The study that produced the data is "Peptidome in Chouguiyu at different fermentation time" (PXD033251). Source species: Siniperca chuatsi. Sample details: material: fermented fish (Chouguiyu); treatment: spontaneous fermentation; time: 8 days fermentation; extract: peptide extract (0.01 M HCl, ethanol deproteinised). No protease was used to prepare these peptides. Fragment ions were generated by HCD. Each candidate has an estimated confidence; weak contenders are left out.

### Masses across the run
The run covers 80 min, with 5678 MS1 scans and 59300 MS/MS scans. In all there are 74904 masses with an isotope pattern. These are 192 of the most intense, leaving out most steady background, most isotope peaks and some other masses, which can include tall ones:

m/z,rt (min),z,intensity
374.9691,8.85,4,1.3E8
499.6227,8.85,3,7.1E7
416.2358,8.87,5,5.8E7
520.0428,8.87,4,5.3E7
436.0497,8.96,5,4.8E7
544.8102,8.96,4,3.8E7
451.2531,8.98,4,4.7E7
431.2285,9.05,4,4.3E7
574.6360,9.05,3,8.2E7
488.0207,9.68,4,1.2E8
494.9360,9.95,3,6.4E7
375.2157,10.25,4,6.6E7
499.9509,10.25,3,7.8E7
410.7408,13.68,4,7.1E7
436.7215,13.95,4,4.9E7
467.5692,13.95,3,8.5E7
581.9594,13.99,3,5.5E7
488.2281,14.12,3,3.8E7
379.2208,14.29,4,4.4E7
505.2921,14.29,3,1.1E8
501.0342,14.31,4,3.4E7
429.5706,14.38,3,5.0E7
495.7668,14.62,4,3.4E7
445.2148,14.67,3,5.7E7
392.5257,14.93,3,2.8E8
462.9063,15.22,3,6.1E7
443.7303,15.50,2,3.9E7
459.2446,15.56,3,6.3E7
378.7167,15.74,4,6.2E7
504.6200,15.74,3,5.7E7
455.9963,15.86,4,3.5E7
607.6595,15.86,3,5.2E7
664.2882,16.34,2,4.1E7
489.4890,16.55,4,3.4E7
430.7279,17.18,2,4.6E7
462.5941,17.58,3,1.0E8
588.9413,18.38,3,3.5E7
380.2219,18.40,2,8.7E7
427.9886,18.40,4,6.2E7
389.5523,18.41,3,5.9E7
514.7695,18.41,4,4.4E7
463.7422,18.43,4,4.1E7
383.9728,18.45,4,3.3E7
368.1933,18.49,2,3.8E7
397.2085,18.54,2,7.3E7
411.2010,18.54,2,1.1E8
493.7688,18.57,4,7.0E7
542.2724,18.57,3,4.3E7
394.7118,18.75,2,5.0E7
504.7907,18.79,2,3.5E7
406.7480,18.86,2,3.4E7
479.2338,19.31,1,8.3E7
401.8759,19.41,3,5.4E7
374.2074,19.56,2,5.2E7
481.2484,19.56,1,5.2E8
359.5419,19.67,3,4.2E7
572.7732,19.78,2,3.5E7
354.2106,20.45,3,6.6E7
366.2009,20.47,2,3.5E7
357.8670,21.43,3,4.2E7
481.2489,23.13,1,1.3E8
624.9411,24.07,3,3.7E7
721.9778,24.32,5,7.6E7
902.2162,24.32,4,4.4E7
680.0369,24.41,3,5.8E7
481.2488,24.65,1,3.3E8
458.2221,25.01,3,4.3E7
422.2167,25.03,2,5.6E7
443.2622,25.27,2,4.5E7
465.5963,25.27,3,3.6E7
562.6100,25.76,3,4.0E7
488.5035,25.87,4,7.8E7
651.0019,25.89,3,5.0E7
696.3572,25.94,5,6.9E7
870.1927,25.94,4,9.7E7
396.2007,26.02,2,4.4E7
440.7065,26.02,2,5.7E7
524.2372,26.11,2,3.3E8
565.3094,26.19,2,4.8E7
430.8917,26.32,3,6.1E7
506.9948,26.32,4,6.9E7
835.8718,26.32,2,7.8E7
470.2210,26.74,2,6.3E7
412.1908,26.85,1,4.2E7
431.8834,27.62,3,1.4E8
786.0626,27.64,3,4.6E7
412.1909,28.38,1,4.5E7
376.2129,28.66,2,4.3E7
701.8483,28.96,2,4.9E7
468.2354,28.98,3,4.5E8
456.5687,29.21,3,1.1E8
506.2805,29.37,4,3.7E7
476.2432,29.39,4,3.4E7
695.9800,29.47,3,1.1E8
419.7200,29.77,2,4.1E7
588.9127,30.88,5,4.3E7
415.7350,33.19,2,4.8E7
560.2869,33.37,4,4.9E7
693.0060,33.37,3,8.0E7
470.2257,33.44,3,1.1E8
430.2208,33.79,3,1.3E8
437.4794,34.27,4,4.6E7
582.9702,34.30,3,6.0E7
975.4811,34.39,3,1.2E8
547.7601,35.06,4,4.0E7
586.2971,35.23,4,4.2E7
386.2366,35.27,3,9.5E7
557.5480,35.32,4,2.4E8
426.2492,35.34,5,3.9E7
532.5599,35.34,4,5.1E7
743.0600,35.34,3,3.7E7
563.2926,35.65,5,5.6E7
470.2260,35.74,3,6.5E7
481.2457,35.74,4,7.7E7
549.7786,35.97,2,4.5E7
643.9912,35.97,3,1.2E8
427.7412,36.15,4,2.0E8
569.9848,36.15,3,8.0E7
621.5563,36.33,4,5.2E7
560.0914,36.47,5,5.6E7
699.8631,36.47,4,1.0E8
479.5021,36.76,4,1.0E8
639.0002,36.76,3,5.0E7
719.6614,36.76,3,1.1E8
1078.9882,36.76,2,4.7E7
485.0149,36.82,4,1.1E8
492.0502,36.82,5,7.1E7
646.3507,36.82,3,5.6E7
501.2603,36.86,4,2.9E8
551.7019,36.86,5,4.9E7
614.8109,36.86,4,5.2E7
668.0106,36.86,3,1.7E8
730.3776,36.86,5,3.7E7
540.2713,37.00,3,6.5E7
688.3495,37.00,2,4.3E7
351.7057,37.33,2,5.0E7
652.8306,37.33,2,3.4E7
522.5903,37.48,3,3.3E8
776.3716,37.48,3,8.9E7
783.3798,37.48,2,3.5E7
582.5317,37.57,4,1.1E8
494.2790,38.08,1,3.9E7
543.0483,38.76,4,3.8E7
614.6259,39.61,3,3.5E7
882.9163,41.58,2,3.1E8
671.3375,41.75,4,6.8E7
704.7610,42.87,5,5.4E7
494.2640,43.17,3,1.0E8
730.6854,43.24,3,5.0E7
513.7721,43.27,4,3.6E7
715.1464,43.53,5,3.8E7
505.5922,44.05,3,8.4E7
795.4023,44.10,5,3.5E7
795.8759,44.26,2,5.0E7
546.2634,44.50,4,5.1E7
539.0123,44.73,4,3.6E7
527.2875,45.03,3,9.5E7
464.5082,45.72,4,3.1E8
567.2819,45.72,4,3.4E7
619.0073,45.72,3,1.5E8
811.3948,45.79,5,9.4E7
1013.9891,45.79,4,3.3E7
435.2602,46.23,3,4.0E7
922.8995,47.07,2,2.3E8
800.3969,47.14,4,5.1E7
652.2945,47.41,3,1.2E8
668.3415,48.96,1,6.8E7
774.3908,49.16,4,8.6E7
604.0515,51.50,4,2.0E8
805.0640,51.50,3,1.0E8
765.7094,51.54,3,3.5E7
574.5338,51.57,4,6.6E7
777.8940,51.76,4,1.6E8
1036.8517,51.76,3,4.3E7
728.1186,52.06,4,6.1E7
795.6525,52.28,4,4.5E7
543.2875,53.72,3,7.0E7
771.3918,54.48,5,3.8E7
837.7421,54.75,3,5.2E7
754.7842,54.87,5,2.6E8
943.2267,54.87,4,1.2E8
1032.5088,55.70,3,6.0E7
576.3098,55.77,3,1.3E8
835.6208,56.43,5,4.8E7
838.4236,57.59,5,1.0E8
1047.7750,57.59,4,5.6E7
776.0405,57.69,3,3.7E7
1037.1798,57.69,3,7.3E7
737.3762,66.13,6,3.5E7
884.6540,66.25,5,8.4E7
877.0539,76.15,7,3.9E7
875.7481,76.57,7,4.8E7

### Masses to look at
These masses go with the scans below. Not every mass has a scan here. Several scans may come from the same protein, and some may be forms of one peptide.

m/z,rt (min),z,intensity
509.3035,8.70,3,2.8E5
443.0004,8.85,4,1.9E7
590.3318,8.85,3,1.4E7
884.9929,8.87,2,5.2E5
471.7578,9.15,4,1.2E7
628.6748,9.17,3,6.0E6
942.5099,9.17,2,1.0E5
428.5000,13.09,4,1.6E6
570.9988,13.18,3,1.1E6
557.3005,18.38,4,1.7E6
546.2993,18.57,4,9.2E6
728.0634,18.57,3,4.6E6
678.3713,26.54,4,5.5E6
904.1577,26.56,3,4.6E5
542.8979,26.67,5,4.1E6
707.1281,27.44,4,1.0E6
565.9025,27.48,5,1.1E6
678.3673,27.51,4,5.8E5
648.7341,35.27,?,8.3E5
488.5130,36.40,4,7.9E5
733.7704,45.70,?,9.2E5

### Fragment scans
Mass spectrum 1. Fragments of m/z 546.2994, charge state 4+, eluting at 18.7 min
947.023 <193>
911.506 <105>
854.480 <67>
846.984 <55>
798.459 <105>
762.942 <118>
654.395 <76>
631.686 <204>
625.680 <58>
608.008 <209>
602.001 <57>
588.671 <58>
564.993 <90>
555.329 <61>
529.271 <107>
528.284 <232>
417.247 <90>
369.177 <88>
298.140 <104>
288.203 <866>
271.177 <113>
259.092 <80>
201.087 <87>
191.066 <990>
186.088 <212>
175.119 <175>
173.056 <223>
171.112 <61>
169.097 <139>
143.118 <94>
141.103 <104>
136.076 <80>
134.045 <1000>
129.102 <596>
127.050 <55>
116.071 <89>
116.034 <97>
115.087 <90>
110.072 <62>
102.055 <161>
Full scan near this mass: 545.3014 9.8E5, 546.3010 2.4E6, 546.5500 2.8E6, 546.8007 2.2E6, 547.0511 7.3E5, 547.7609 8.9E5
Sequence: ANLKQVKKEVKEEPAEAVGD, strong, 90%
Assignments:
947.023 <193> = b17^2
911.506 <105> = b16^2
854.480 <67> = ?
846.984 <55> = b15^2
798.459 <105> = ?
762.942 <118> = b13^2
654.395 <76> = b6
631.686 <204> = b17^3
625.680 <58> = ?
608.008 <209> = b16^3
602.001 <57> = ?
588.671 <58> = ?
564.993 <90> = b15^3
555.329 <61> = b5
529.271 <107> = ?
528.284 <232> = ?
417.247 <90> = ?
369.177 <88> = internal PAEA
298.140 <104> = internal EPA
288.203 <866> = ?
271.177 <113> = a3
259.092 <80> = internal EE
201.087 <87> = internal AE
191.066 <990> = y2
186.088 <212> = b2
175.119 <175> = ?
173.056 <223> = y2-18
171.112 <61> = internal AV
169.097 <139> = internal PA
143.118 <94> = internal AV-28
141.103 <104> = internal PA-28
136.076 <80> = ?
134.045 <1000> = y1
129.102 <596> = ?
127.050 <55> = ?
116.071 <89> = ?
116.034 <97> = y1-18
115.087 <90> = ?
110.072 <62> = ?
102.055 <161> = immonium E

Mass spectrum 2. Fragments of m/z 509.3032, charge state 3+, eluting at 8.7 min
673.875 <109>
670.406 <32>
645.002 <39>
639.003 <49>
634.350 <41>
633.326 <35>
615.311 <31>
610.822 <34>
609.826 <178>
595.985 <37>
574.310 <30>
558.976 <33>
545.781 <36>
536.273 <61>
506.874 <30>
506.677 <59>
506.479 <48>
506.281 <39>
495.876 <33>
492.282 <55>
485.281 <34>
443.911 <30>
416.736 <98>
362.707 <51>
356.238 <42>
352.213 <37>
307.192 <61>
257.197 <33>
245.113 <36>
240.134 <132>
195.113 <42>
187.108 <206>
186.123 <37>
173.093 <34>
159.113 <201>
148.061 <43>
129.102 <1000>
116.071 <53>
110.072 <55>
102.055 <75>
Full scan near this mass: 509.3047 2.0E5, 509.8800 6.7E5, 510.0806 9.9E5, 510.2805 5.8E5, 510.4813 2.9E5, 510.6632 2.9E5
Sequence: LKQVKKEVKEEPA, weak, 60%
Assignments:
673.875 <109> = ?
670.406 <32> = b11^2
645.002 <39> = ?
639.003 <49> = ?
634.350 <41> = y11-17^2
633.326 <35> = ?
615.311 <31> = ?
610.822 <34> = ?
609.826 <178> = ?
595.985 <37> = ?
574.310 <30> = ?
558.976 <33> = ?
545.781 <36> = ?
536.273 <61> = ?
506.874 <30> = ?
506.677 <59> = ?
506.479 <48> = ?
506.281 <39> = ?
495.876 <33> = ?
492.282 <55> = ?
485.281 <34> = ?
443.911 <30> = ?
416.736 <98> = ?
362.707 <51> = ?
356.238 <42> = ?
352.213 <37> = ?
307.192 <61> = ?
257.197 <33> = ?
245.113 <36> = ?
240.134 <132> = ?
195.113 <42> = ?
187.108 <206> = y2
186.123 <37> = ?
173.093 <34> = ?
159.113 <201> = ?
148.061 <43> = ?
129.102 <1000> = ?
116.071 <53> = ?
110.072 <55> = ?
102.055 <75> = immonium E

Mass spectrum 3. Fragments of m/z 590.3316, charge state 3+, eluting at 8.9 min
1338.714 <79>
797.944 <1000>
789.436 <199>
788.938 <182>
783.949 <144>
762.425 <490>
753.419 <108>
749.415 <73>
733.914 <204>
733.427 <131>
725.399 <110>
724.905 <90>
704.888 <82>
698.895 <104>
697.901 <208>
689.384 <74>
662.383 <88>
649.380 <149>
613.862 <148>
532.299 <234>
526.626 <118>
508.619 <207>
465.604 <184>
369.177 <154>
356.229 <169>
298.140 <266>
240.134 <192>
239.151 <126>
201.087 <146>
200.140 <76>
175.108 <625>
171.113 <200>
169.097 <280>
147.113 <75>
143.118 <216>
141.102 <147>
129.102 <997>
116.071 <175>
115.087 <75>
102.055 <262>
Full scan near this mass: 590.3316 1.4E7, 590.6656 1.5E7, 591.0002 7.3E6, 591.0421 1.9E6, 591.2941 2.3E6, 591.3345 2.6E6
Sequence: KQVKKEVKEEPAEAVG, strong, 90%
Assignments:
1338.714 <79> = ?
797.944 <1000> = b14^2
789.436 <199> = b14-17^2
788.938 <182> = b14-18^2
783.949 <144> = ?
762.425 <490> = b13^2
753.419 <108> = b13-18^2
749.415 <73> = ?
733.914 <204> = ?
733.427 <131> = ?
725.399 <110> = ?
724.905 <90> = ?
704.888 <82> = ?
698.895 <104> = ?
697.901 <208> = b12^2
689.384 <74> = b12-17^2
662.383 <88> = b11^2
649.380 <149> = ?
613.862 <148> = b10^2
532.299 <234> = ?
526.626 <118> = ?
508.619 <207> = ?
465.604 <184> = ?
369.177 <154> = internal PAEA
356.229 <169> = b3
298.140 <266> = internal EPA
240.134 <192> = b2-17
239.151 <126> = b2-18
201.087 <146> = internal AE
200.140 <76> = ?
175.108 <625> = y2
171.113 <200> = internal AV
169.097 <280> = internal PA
147.113 <75> = ?
143.118 <216> = internal AV-28
141.102 <147> = internal PA-28
129.102 <997> = ?
116.071 <175> = ?
115.087 <75> = ?
102.055 <262> = immonium E

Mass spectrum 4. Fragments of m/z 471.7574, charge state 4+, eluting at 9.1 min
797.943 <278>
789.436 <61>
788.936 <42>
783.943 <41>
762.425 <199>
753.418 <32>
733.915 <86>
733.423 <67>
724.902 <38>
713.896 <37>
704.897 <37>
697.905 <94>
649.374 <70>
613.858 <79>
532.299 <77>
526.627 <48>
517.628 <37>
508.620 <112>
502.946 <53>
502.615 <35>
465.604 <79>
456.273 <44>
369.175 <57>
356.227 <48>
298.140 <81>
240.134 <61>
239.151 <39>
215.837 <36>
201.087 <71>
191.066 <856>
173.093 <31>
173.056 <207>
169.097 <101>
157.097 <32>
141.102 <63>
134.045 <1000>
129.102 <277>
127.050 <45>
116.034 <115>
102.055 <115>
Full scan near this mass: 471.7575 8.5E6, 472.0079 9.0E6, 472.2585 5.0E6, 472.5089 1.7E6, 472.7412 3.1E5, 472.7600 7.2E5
Compared with scan 3, the neutral mass is about 115.03 Da heavier. The peaks in common include scan 3's b3, b10^2, b12^2, b13^2 and b14^2.
Sequence: KQVKKEVKEEPAEAVGD, strong, 90%
Assignments:
797.943 <278> = b14^2
789.436 <61> = b14-17^2
788.936 <42> = b14-18^2
783.943 <41> = ?
762.425 <199> = b13^2
753.418 <32> = b13-18^2
733.915 <86> = ?
733.423 <67> = ?
724.902 <38> = ?
713.896 <37> = ?
704.897 <37> = ?
697.905 <94> = b12^2
649.374 <70> = ?
613.858 <79> = b10^2
532.299 <77> = b14^3
526.627 <48> = ?
517.628 <37> = ?
508.620 <112> = b13^3
502.946 <53> = ?
502.615 <35> = ?
465.604 <79> = b12^3
456.273 <44> = ?
369.175 <57> = internal PAEA
356.227 <48> = b3
298.140 <81> = internal EPA
240.134 <61> = b2-17
239.151 <39> = b2-18
215.837 <36> = ?
201.087 <71> = internal AE
191.066 <856> = y2
173.093 <31> = internal AE-28
173.056 <207> = y2-18
169.097 <101> = internal PA
157.097 <32> = internal VG
141.102 <63> = internal PA-28
134.045 <1000> = y1
129.102 <277> = internal VG-28
127.050 <45> = ?
116.034 <115> = y1-18
102.055 <115> = immonium E

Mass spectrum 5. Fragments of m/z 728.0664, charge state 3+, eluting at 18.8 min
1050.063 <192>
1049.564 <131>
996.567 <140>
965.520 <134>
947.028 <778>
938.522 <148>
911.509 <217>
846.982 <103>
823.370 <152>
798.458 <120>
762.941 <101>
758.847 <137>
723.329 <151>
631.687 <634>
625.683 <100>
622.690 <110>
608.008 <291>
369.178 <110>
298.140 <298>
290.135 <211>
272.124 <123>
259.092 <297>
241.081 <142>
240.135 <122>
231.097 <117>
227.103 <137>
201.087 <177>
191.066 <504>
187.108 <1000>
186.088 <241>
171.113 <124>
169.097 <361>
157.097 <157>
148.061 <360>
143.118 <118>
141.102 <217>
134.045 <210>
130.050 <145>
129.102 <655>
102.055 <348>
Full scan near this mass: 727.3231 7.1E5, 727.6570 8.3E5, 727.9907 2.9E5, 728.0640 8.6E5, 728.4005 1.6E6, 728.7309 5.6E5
Same neutral mass as scan 1, in a different charge state and at about the same time. Shared peaks include that scan's b2, b13^2, b15^2, b16^2, b17^2, y1 and y2.
Sequence: ANLKQVKKEVKEEPAEAVGD, strong, 90%
Assignments:
1050.063 <192> = ?
1049.564 <131> = ?
996.567 <140> = b18^2
965.520 <134> = ?
947.028 <778> = b17^2
938.522 <148> = b17-17^2
911.509 <217> = b16^2
846.982 <103> = b15^2
823.370 <152> = ?
798.458 <120> = ?
762.941 <101> = b13^2
758.847 <137> = ?
723.329 <151> = ?
631.687 <634> = ?
625.683 <100> = ?
622.690 <110> = ?
608.008 <291> = ?
369.178 <110> = internal PAEA
298.140 <298> = internal EPA
290.135 <211> = y3
272.124 <123> = y3-18
259.092 <297> = ?
241.081 <142> = ?
240.135 <122> = ?
231.097 <117> = ?
227.103 <137> = ?
201.087 <177> = ?
191.066 <504> = y2
187.108 <1000> = ?
186.088 <241> = b2
171.113 <124> = ?
169.097 <361> = ?
157.097 <157> = ?
148.061 <360> = ?
143.118 <118> = ?
141.102 <217> = ?
134.045 <210> = y1
130.050 <145> = ?
129.102 <655> = ?
102.055 <348> = immonium E

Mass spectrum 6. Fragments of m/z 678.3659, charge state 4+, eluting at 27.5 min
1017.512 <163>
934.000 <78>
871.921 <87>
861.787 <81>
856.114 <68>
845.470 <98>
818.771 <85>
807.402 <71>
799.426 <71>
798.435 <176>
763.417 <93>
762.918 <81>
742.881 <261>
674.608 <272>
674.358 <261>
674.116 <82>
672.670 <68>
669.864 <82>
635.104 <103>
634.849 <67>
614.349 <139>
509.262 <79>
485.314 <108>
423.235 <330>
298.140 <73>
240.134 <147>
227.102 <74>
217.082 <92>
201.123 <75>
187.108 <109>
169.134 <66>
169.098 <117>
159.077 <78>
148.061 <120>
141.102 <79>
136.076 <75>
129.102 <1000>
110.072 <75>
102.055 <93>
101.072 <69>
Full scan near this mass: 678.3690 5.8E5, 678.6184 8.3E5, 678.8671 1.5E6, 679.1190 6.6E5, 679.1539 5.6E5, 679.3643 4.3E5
Sequence: KQVKKEVKEEPAEAVGDWRKNIE, strong, 90%
Assignments:
1017.512 <163> = y8
934.000 <78> = ?
871.921 <87> = y15^2
861.787 <81> = ?
856.114 <68> = ?
845.470 <98> = y6
818.771 <85> = y21^3
807.402 <71> = y14^2
799.426 <71> = ?
798.435 <176> = ?
763.417 <93> = ?
762.918 <81> = ?
742.881 <261> = y13^2
674.608 <272> = ?
674.358 <261> = ?
674.116 <82> = parent-17^4
672.670 <68> = ?
669.864 <82> = ?
635.104 <103> = ?
634.849 <67> = ?
614.349 <139> = ?
509.262 <79> = y8^2
485.314 <108> = ?
423.235 <330> = y6^2
298.140 <73> = internal EPA
240.134 <147> = b2-17
227.102 <74> = ?
217.082 <92> = ?
201.123 <75> = ?
187.108 <109> = ?
169.134 <66> = ?
169.098 <117> = ?
159.077 <78> = ?
148.061 <120> = y1
141.102 <79> = ?
136.076 <75> = ?
129.102 <1000> = ?
110.072 <75> = ?
102.055 <93> = immonium E
101.072 <69> = immonium Q

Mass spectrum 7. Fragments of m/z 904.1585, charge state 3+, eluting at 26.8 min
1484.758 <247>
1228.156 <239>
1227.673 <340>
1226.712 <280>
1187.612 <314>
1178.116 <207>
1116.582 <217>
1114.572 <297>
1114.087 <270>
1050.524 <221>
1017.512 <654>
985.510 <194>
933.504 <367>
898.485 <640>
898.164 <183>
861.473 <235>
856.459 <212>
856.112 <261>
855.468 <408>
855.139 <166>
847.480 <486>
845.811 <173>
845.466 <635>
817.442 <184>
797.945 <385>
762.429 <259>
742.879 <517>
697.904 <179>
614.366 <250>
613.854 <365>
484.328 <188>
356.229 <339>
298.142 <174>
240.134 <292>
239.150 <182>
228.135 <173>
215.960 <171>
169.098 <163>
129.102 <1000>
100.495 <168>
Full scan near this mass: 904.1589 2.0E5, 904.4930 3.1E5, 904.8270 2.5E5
The same neutral mass as scan 6, at another charge. Shared peaks include that scan's y6, y8 and y13^2.
Sequence: KQVKKEVKEEPAEAVGDWRKNIE, strong, 90%
Assignments:
1484.758 <247> = y13
1228.156 <239> = ?
1227.673 <340> = y21^2
1226.712 <280> = b10
1187.612 <314> = y10
1178.116 <207> = y20^2
1116.582 <217> = y9
1114.572 <297> = ?
1114.087 <270> = y19^2
1050.524 <221> = ?
1017.512 <654> = y8
985.510 <194> = y17^2
933.504 <367> = b17^2
898.485 <640> = parent-17^3
898.164 <183> = parent-18^3
861.473 <235> = ?
856.459 <212> = ?
856.112 <261> = ?
855.468 <408> = ?
855.139 <166> = ?
847.480 <486> = b15^2
845.811 <173> = ?
845.466 <635> = y6
817.442 <184> = ?
797.945 <385> = b14^2
762.429 <259> = b13^2
742.879 <517> = y13^2
697.904 <179> = b12^2
614.366 <250> = ?
613.854 <365> = b10^2
484.328 <188> = b4
356.229 <339> = b3
298.142 <174> = internal EPA
240.134 <292> = b2-17
239.150 <182> = b2-18
228.135 <173> = internal QV
215.960 <171> = ?
169.098 <163> = internal PA
129.102 <1000> = ?
100.495 <168> = ?

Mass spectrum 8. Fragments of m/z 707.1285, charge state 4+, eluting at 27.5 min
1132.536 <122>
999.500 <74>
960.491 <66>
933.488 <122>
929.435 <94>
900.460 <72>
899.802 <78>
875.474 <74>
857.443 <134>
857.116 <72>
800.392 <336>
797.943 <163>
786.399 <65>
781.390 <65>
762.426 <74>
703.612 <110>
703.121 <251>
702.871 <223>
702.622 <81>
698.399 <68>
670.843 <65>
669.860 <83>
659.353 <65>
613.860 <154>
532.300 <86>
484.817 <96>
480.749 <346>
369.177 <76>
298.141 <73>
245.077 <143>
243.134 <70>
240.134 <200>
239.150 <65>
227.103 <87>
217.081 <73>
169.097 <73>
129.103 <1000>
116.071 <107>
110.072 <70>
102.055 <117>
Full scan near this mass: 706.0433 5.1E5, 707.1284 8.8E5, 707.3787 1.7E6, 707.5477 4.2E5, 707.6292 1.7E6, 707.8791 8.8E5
Against scan 7, the neutral mass is about 115.03 Da heavier. Recurring here: that scan's b10^2, b13^2 and b14^2. Shifted by that mass, divided by the ion's charge: that scan's y6 to 960.491 (y7 here), y8 to 1132.536 (y9 here), y13^2 to 800.392 (y14^2 here).
Sequence: KQVKKEVKEEPAEAVGDWRKNIED, strong, 90%
Assignments:
1132.536 <122> = y9
999.500 <74> = ?
960.491 <66> = y7
933.488 <122> = ?
929.435 <94> = y16^2
900.460 <72> = ?
899.802 <78> = y23^3
875.474 <74> = ?
857.443 <134> = y22^3 13C
857.116 <72> = y22^3
800.392 <336> = y14^2
797.943 <163> = b14^2
786.399 <65> = ?
781.390 <65> = y20^3
762.426 <74> = b13^2
703.612 <110> = ?
703.121 <251> = parent-17^4 13C
702.871 <223> = parent-17^4
702.622 <81> = parent-18^4
698.399 <68> = ?
670.843 <65> = ?
669.860 <83> = ?
659.353 <65> = ?
613.860 <154> = b10^2
532.300 <86> = b14^3
484.817 <96> = b8^2
480.749 <346> = y7^2
369.177 <76> = internal PAEA
298.141 <73> = internal EPA
245.077 <143> = y2-18
243.134 <70> = internal IE
240.134 <200> = b2-17
239.150 <65> = b2-18
227.103 <87> = internal EP
217.081 <73> = ?
169.097 <73> = internal PA
129.103 <1000> = ?
116.071 <107> = ?
110.072 <70> = ?
102.055 <117> = immonium E

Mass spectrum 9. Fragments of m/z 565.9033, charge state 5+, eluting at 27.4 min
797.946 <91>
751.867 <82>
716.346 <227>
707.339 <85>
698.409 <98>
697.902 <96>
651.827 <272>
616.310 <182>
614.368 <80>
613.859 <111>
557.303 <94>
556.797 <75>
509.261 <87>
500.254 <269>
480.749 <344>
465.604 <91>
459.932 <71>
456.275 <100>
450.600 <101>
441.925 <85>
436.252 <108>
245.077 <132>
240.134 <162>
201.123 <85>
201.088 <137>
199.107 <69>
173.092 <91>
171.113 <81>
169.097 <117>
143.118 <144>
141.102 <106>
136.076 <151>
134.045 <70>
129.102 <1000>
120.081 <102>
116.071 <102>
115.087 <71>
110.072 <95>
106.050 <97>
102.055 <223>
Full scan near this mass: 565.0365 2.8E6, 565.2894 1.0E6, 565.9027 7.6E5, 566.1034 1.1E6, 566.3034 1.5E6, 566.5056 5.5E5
Same neutral mass as scan 8, at another charge and at about the same time. Shared peaks include that scan's b10^2, b14^2 and y7^2.
Sequence: KQVKKEVKEEPAEAVGDWRKNIED, strong, 90%
Assignments:
797.946 <91> = b14^2
751.867 <82> = y13^2
716.346 <227> = y12^2
707.339 <85> = y12-18^2
698.409 <98> = b12^2 13C
697.902 <96> = b12^2
651.827 <272> = y11^2
616.310 <182> = y10^2
614.368 <80> = ?
613.859 <111> = b10^2
557.303 <94> = ?
556.797 <75> = ?
509.261 <87> = ?
500.254 <269> = ?
480.749 <344> = y7^2
465.604 <91> = b12^3
459.932 <71> = ?
456.275 <100> = ?
450.600 <101> = ?
441.925 <85> = b11^3
436.252 <108> = ?
245.077 <132> = y2-18
240.134 <162> = b2-17
201.123 <85> = ?
201.088 <137> = ?
199.107 <69> = ?
173.092 <91> = ?
171.113 <81> = ?
169.097 <117> = ?
143.118 <144> = ?
141.102 <106> = ?
136.076 <151> = ?
134.045 <70> = y1
129.102 <1000> = ?
120.081 <102> = b2-18^2
116.071 <102> = ?
115.087 <71> = ?
110.072 <95> = ?
106.050 <97> = ?
102.055 <223> = immonium E

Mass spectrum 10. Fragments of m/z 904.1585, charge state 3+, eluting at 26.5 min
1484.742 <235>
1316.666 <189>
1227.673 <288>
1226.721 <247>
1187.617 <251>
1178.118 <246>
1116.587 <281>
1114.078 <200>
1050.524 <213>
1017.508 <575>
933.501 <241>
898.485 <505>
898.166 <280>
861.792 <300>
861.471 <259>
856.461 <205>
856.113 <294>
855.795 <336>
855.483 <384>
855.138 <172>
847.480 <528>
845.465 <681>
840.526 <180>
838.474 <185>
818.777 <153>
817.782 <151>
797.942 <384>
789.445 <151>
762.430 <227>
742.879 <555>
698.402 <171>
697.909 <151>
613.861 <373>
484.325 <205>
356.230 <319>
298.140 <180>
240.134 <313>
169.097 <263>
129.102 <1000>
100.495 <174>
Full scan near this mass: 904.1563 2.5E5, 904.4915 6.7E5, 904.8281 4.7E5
Same precursor as scan 7 and at about the same time. Shared peaks include scan 7's y8, y9, y10, y13, y13^2, y19^2, y20^2 and y21^2.
Sequence: KQVKKEVKEEPAEAVGDWRKNIE, strong, 90%
Assignments:
1484.742 <235> = y13
1316.666 <189> = y11
1227.673 <288> = y21^2
1226.721 <247> = b10
1187.617 <251> = y10
1178.118 <246> = y20^2
1116.587 <281> = y9
1114.078 <200> = y19^2
1050.524 <213> = ?
1017.508 <575> = y8
933.501 <241> = b17^2
898.485 <505> = parent-17^3
898.166 <280> = parent-18^3
861.792 <300> = ?
861.471 <259> = ?
856.461 <205> = ?
856.113 <294> = ?
855.795 <336> = ?
855.483 <384> = ?
855.138 <172> = ?
847.480 <528> = b15^2
845.465 <681> = y6
840.526 <180> = b7
838.474 <185> = b15-18^2
818.777 <153> = y21^3
817.782 <151> = ?
797.942 <384> = b14^2
789.445 <151> = b14-17^2
762.430 <227> = b13^2
742.879 <555> = y13^2
698.402 <171> = ?
697.909 <151> = b12^2
613.861 <373> = b10^2
484.325 <205> = b4
356.230 <319> = b3
298.140 <180> = internal EPA
240.134 <313> = b2-17
169.097 <263> = internal PA
129.102 <1000> = ?
100.495 <174> = ?

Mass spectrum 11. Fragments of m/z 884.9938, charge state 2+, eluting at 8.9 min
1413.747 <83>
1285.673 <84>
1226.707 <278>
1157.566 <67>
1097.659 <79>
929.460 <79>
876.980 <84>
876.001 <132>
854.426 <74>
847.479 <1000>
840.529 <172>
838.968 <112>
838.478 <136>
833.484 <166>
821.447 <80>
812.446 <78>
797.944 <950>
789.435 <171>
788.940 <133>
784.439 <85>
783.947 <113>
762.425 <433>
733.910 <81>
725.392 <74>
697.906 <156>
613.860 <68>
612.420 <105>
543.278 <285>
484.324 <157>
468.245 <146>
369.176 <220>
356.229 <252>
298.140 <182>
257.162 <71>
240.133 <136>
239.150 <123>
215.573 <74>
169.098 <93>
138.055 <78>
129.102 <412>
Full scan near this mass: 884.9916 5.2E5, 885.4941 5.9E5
The same neutral mass as scan 3, in a different charge state and at about the same time. The peaks in common include scan 3's b3, b10^2, b12^2, b13^2 and b14^2.
Sequence: KQVKKEVKEEPAEAVG, very strong, 99%
Assignments:
1413.747 <83> = y13
1285.673 <84> = y12
1226.707 <278> = b10
1157.566 <67> = y11
1097.659 <79> = b9
929.460 <79> = y9
876.980 <84> = ?
876.001 <132> = ?
854.426 <74> = ?
847.479 <1000> = b15^2
840.529 <172> = b7
838.968 <112> = b15-17^2
838.478 <136> = b15-18^2
833.484 <166> = ?
821.447 <80> = ?
812.446 <78> = ?
797.944 <950> = b14^2
789.435 <171> = b14-17^2
788.940 <133> = b14-18^2
784.439 <85> = ?
783.947 <113> = ?
762.425 <433> = b13^2
733.910 <81> = ?
725.392 <74> = ?
697.906 <156> = b12^2
613.860 <68> = b10^2
612.420 <105> = b5
543.278 <285> = y6
484.324 <157> = b4
468.245 <146> = internal PAEAV
369.176 <220> = internal PAEA
356.229 <252> = b3
298.140 <182> = internal EPA
257.162 <71> = b2
240.133 <136> = b2-17
239.150 <123> = b2-18
215.573 <74> = ?
169.098 <93> = internal PA
138.055 <78> = ?
129.102 <412> = ?

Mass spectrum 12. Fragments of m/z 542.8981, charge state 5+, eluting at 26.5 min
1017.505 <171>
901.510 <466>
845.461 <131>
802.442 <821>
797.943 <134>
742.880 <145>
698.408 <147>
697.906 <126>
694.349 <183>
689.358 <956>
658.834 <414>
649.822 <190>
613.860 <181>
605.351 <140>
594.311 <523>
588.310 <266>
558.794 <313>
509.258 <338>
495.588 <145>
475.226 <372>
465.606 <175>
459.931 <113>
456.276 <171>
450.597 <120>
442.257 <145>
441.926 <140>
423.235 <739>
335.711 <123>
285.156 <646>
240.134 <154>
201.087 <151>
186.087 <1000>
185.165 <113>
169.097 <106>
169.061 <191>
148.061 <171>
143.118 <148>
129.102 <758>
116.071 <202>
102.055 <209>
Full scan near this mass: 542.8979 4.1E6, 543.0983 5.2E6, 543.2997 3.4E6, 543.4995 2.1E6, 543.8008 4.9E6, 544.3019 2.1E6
Same neutral mass as scan 7, in a different charge state and at about the same time. Shared peaks include that scan's b10^2, b12^2, b14^2, y6, y8 and y13^2.
Sequence: KQVKKEVKEEPAEAVGDWRKNIE, strong, 90%
Assignments:
1017.505 <171> = y8
901.510 <466> = ?
845.461 <131> = y6
802.442 <821> = ?
797.943 <134> = b14^2
742.880 <145> = y13^2
698.408 <147> = b12^2 13C
697.906 <126> = b12^2
694.349 <183> = y12^2
689.358 <956> = ?
658.834 <414> = y11^2
649.822 <190> = y11-18^2
613.860 <181> = b10^2
605.351 <140> = b10-17^2
594.311 <523> = y10^2
588.310 <266> = ?
558.794 <313> = y9^2
509.258 <338> = y8^2
495.588 <145> = y13^3
475.226 <372> = ?
465.606 <175> = b12^3
459.931 <113> = ?
456.276 <171> = ?
450.597 <120> = ?
442.257 <145> = b11^3 13C
441.926 <140> = b11^3
423.235 <739> = y6^2
335.711 <123> = ?
285.156 <646> = ?
240.134 <154> = b2-17
201.087 <151> = ?
186.087 <1000> = ?
185.165 <113> = ?
169.097 <106> = ?
169.061 <191> = ?
148.061 <171> = y1
143.118 <148> = ?
129.102 <758> = ?
116.071 <202> = ?
102.055 <209> = immonium E

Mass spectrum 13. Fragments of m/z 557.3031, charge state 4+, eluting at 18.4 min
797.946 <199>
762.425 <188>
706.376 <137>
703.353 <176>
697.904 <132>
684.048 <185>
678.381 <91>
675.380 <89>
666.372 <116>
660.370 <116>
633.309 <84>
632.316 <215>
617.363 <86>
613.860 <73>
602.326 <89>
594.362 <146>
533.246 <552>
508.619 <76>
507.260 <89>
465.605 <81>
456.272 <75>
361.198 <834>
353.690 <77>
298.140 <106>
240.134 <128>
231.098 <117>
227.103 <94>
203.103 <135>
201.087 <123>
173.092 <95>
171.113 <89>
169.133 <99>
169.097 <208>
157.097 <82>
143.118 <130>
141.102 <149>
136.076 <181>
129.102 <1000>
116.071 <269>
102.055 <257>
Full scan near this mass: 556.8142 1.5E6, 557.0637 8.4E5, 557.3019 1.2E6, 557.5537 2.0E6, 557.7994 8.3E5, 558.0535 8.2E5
Against scan 4, this peptide measures about 342.18 Da heavier. The peaks in common include scan 4's b10^2, b12^2, b12^3, b13^2, b13^3 and b14^2. Moved by the same mass: scan 4's y2 to 533.246 (y4 here).
Sequence: KQVKKEVKEEPAEAVGDWR, strong, 90%
Assignments:
797.946 <199> = b14^2
762.425 <188> = b13^2
706.376 <137> = ?
703.353 <176> = y6
697.904 <132> = b12^2
684.048 <185> = ?
678.381 <91> = ?
675.380 <89> = ?
666.372 <116> = ?
660.370 <116> = ?
633.309 <84> = ?
632.316 <215> = y5
617.363 <86> = ?
613.860 <73> = b10^2
602.326 <89> = ?
594.362 <146> = ?
533.246 <552> = y4
508.619 <76> = b13^3
507.260 <89> = ?
465.605 <81> = b12^3
456.272 <75> = ?
361.198 <834> = y2
353.690 <77> = ?
298.140 <106> = internal EPA
240.134 <128> = b2-17
231.098 <117> = ?
227.103 <94> = ?
203.103 <135> = ?
201.087 <123> = ?
173.092 <95> = ?
171.113 <89> = ?
169.133 <99> = ?
169.097 <208> = ?
157.097 <82> = ?
143.118 <130> = ?
141.102 <149> = ?
136.076 <181> = ?
129.102 <1000> = ?
116.071 <269> = ?
102.055 <257> = immonium E

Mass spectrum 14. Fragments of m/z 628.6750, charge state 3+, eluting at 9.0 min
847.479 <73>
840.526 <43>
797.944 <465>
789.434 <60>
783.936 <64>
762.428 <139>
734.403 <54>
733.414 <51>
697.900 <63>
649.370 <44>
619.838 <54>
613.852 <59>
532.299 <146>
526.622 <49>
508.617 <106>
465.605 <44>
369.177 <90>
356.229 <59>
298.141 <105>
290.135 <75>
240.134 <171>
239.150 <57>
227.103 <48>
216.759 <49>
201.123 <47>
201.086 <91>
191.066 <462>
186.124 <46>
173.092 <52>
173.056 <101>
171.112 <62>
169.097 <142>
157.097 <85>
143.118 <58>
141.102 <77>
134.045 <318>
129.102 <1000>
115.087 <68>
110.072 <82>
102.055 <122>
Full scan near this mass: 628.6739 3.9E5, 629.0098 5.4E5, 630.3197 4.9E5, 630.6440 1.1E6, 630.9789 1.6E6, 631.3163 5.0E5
Same neutral mass as scan 4, at another charge and at about the same time. Recurring here: that scan's b3, b10^2, b12^2, b13^2, b14^2, y1 and y2.
Sequence: KQVKKEVKEEPAEAVGD, very strong, 99%
Assignments:
847.479 <73> = b15^2
840.526 <43> = b7
797.944 <465> = b14^2
789.434 <60> = b14-17^2
783.936 <64> = ?
762.428 <139> = b13^2
734.403 <54> = ?
733.414 <51> = ?
697.900 <63> = b12^2
649.370 <44> = ?
619.838 <54> = ?
613.852 <59> = b10^2
532.299 <146> = ?
526.622 <49> = ?
508.617 <106> = ?
465.605 <44> = ?
369.177 <90> = internal PAEA
356.229 <59> = b3
298.141 <105> = internal EPA
290.135 <75> = y3
240.134 <171> = b2-17
239.150 <57> = b2-18
227.103 <48> = internal EP
216.759 <49> = ?
201.123 <47> = ?
201.086 <91> = internal AE
191.066 <462> = y2
186.124 <46> = ?
173.092 <52> = internal AE-28
173.056 <101> = y2-18
171.112 <62> = internal AV
169.097 <142> = internal PA
157.097 <85> = internal VG
143.118 <58> = internal AV-28
141.102 <77> = internal PA-28
134.045 <318> = y1
129.102 <1000> = internal VG-28
115.087 <68> = ?
110.072 <82> = ?
102.055 <122> = immonium E

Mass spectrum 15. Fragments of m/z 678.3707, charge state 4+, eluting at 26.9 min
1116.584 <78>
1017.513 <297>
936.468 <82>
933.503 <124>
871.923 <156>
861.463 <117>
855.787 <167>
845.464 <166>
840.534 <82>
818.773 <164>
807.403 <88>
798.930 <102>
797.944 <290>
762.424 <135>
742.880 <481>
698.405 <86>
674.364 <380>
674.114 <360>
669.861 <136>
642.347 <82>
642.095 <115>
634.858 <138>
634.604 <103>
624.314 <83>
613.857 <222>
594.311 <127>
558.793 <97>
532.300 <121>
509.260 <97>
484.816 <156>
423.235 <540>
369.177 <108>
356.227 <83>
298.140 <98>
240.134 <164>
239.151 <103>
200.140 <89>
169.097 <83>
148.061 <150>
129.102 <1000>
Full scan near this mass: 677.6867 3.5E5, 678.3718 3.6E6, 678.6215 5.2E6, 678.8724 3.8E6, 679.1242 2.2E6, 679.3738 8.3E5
Same neutral mass as scan 7, in a different charge state and at about the same time. Recurring here: scan 7's b10^2, b13^2, b14^2, b17^2, y6, y8, y9 and y13^2.
Sequence: KQVKKEVKEEPAEAVGDWRKNIE, very strong, 99%
Assignments:
1116.584 <78> = y9
1017.513 <297> = y8
936.468 <82> = ?
933.503 <124> = b17^2
871.923 <156> = y15^2
861.463 <117> = y22^3
855.787 <167> = ?
845.464 <166> = y6
840.534 <82> = b7
818.773 <164> = y21^3
807.403 <88> = y14^2
798.930 <102> = ?
797.944 <290> = b14^2
762.424 <135> = b13^2
742.880 <481> = y13^2
698.405 <86> = ?
674.364 <380> = parent-17^4 13C
674.114 <360> = parent-17^4
669.861 <136> = ?
642.347 <82> = ?
642.095 <115> = ?
634.858 <138> = ?
634.604 <103> = ?
624.314 <83> = y16^3
613.857 <222> = b10^2
594.311 <127> = y10^2
558.793 <97> = y9^2
532.300 <121> = b14^3
509.260 <97> = y8^2
484.816 <156> = b8^2
423.235 <540> = y6^2
369.177 <108> = internal PAEA
356.227 <83> = b3
298.140 <98> = internal EPA
240.134 <164> = b2-17
239.151 <103> = b2-18
200.140 <89> = ?
169.097 <83> = internal PA
148.061 <150> = y1
129.102 <1000> = ?

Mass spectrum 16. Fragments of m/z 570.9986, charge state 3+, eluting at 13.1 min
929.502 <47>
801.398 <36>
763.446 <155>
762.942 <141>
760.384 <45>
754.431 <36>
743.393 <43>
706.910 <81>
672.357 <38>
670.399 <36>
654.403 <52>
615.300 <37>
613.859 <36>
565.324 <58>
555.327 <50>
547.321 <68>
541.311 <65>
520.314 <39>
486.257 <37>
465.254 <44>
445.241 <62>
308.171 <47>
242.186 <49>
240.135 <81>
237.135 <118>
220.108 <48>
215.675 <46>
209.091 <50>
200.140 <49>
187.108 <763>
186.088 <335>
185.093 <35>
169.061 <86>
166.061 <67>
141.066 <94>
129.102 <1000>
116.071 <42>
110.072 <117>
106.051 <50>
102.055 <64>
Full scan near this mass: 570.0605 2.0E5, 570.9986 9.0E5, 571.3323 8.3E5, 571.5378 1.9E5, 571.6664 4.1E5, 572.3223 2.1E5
Relative to scan 1, the neutral mass is about 471.19 Da lighter. The peaks in common include that scan's b2, b5, b6 and b13^2.
Sequence: ANLKQVKKEVKEEPA, very strong, 99%
Assignments:
929.502 <47> = y8
801.398 <36> = y7
763.446 <155> = y13^2
762.942 <141> = b13^2
760.384 <45> = ?
754.431 <36> = b13-17^2
743.393 <43> = ?
706.910 <81> = y12^2
672.357 <38> = y6
670.399 <36> = ?
654.403 <52> = b6
615.300 <37> = ?
613.859 <36> = ?
565.324 <58> = parent-17^3
555.327 <50> = b5
547.321 <68> = y14^3
541.311 <65> = ?
520.314 <39> = b9^2
486.257 <37> = internal EVKE
465.254 <44> = y8^2
445.241 <62> = ?
308.171 <47> = ?
242.186 <49> = internal LK
240.135 <81> = ?
237.135 <118> = ?
220.108 <48> = ?
215.675 <46> = ?
209.091 <50> = ?
200.140 <49> = ?
187.108 <763> = y2
186.088 <335> = b2
185.093 <35> = ?
169.061 <86> = b2-17
166.061 <67> = ?
141.066 <94> = ?
129.102 <1000> = ?
116.071 <42> = ?
110.072 <117> = ?
106.051 <50> = ?
102.055 <64> = immonium E

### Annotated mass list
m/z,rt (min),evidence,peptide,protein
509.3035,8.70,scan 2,LKQVKKEVKEEPA (uncertain),"Troponin I (B9VJM2), if the peptide is right"
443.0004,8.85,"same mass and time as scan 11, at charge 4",KQVKKEVKEEPAEAVG,Troponin I (B9VJM2)
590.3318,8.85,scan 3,KQVKKEVKEEPAEAVG,Troponin I (B9VJM2)
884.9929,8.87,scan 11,KQVKKEVKEEPAEAVG,Troponin I (B9VJM2)
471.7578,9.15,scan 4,KQVKKEVKEEPAEAVGD,Troponin I (B9VJM2)
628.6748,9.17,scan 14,KQVKKEVKEEPAEAVGD,Troponin I (B9VJM2)
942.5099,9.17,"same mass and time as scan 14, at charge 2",KQVKKEVKEEPAEAVGD,Troponin I (B9VJM2)
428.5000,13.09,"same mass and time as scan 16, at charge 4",ANLKQVKKEVKEEPA,Troponin I (B9VJM2)
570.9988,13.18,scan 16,ANLKQVKKEVKEEPA,Troponin I (B9VJM2)
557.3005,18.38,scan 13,KQVKKEVKEEPAEAVGDWR,Troponin I (B9VJM2)
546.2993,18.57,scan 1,ANLKQVKKEVKEEPAEAVGD,Troponin I (B9VJM2)
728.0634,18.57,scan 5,ANLKQVKKEVKEEPAEAVGD,Troponin I (B9VJM2)
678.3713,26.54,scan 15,KQVKKEVKEEPAEAVGDWRKNIE,Troponin I (B9VJM2)
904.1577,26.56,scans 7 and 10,KQVKKEVKEEPAEAVGDWRKNIE,Troponin I (B9VJM2)
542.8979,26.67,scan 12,KQVKKEVKEEPAEAVGDWRKNIE,Troponin I (B9VJM2)
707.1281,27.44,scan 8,KQVKKEVKEEPAEAVGDWRKNIED,Troponin I (B9VJM2)
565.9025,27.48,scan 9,KQVKKEVKEEPAEAVGDWRKNIED,Troponin I (B9VJM2)
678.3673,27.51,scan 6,KQVKKEVKEEPAEAVGDWRKNIE,Troponin I (B9VJM2)
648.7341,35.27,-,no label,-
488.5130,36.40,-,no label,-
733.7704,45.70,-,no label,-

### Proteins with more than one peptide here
- Scans 1, 3, 4, 5, 6, 7, 8, 9, 10, 11, 12, 13, 14, 15 and 16: 7 peptides of Troponin I (B9VJM2, Siniperca chuatsi). These scans cover residues 134-160 of its 171 residues. Scan 2 may belong here too.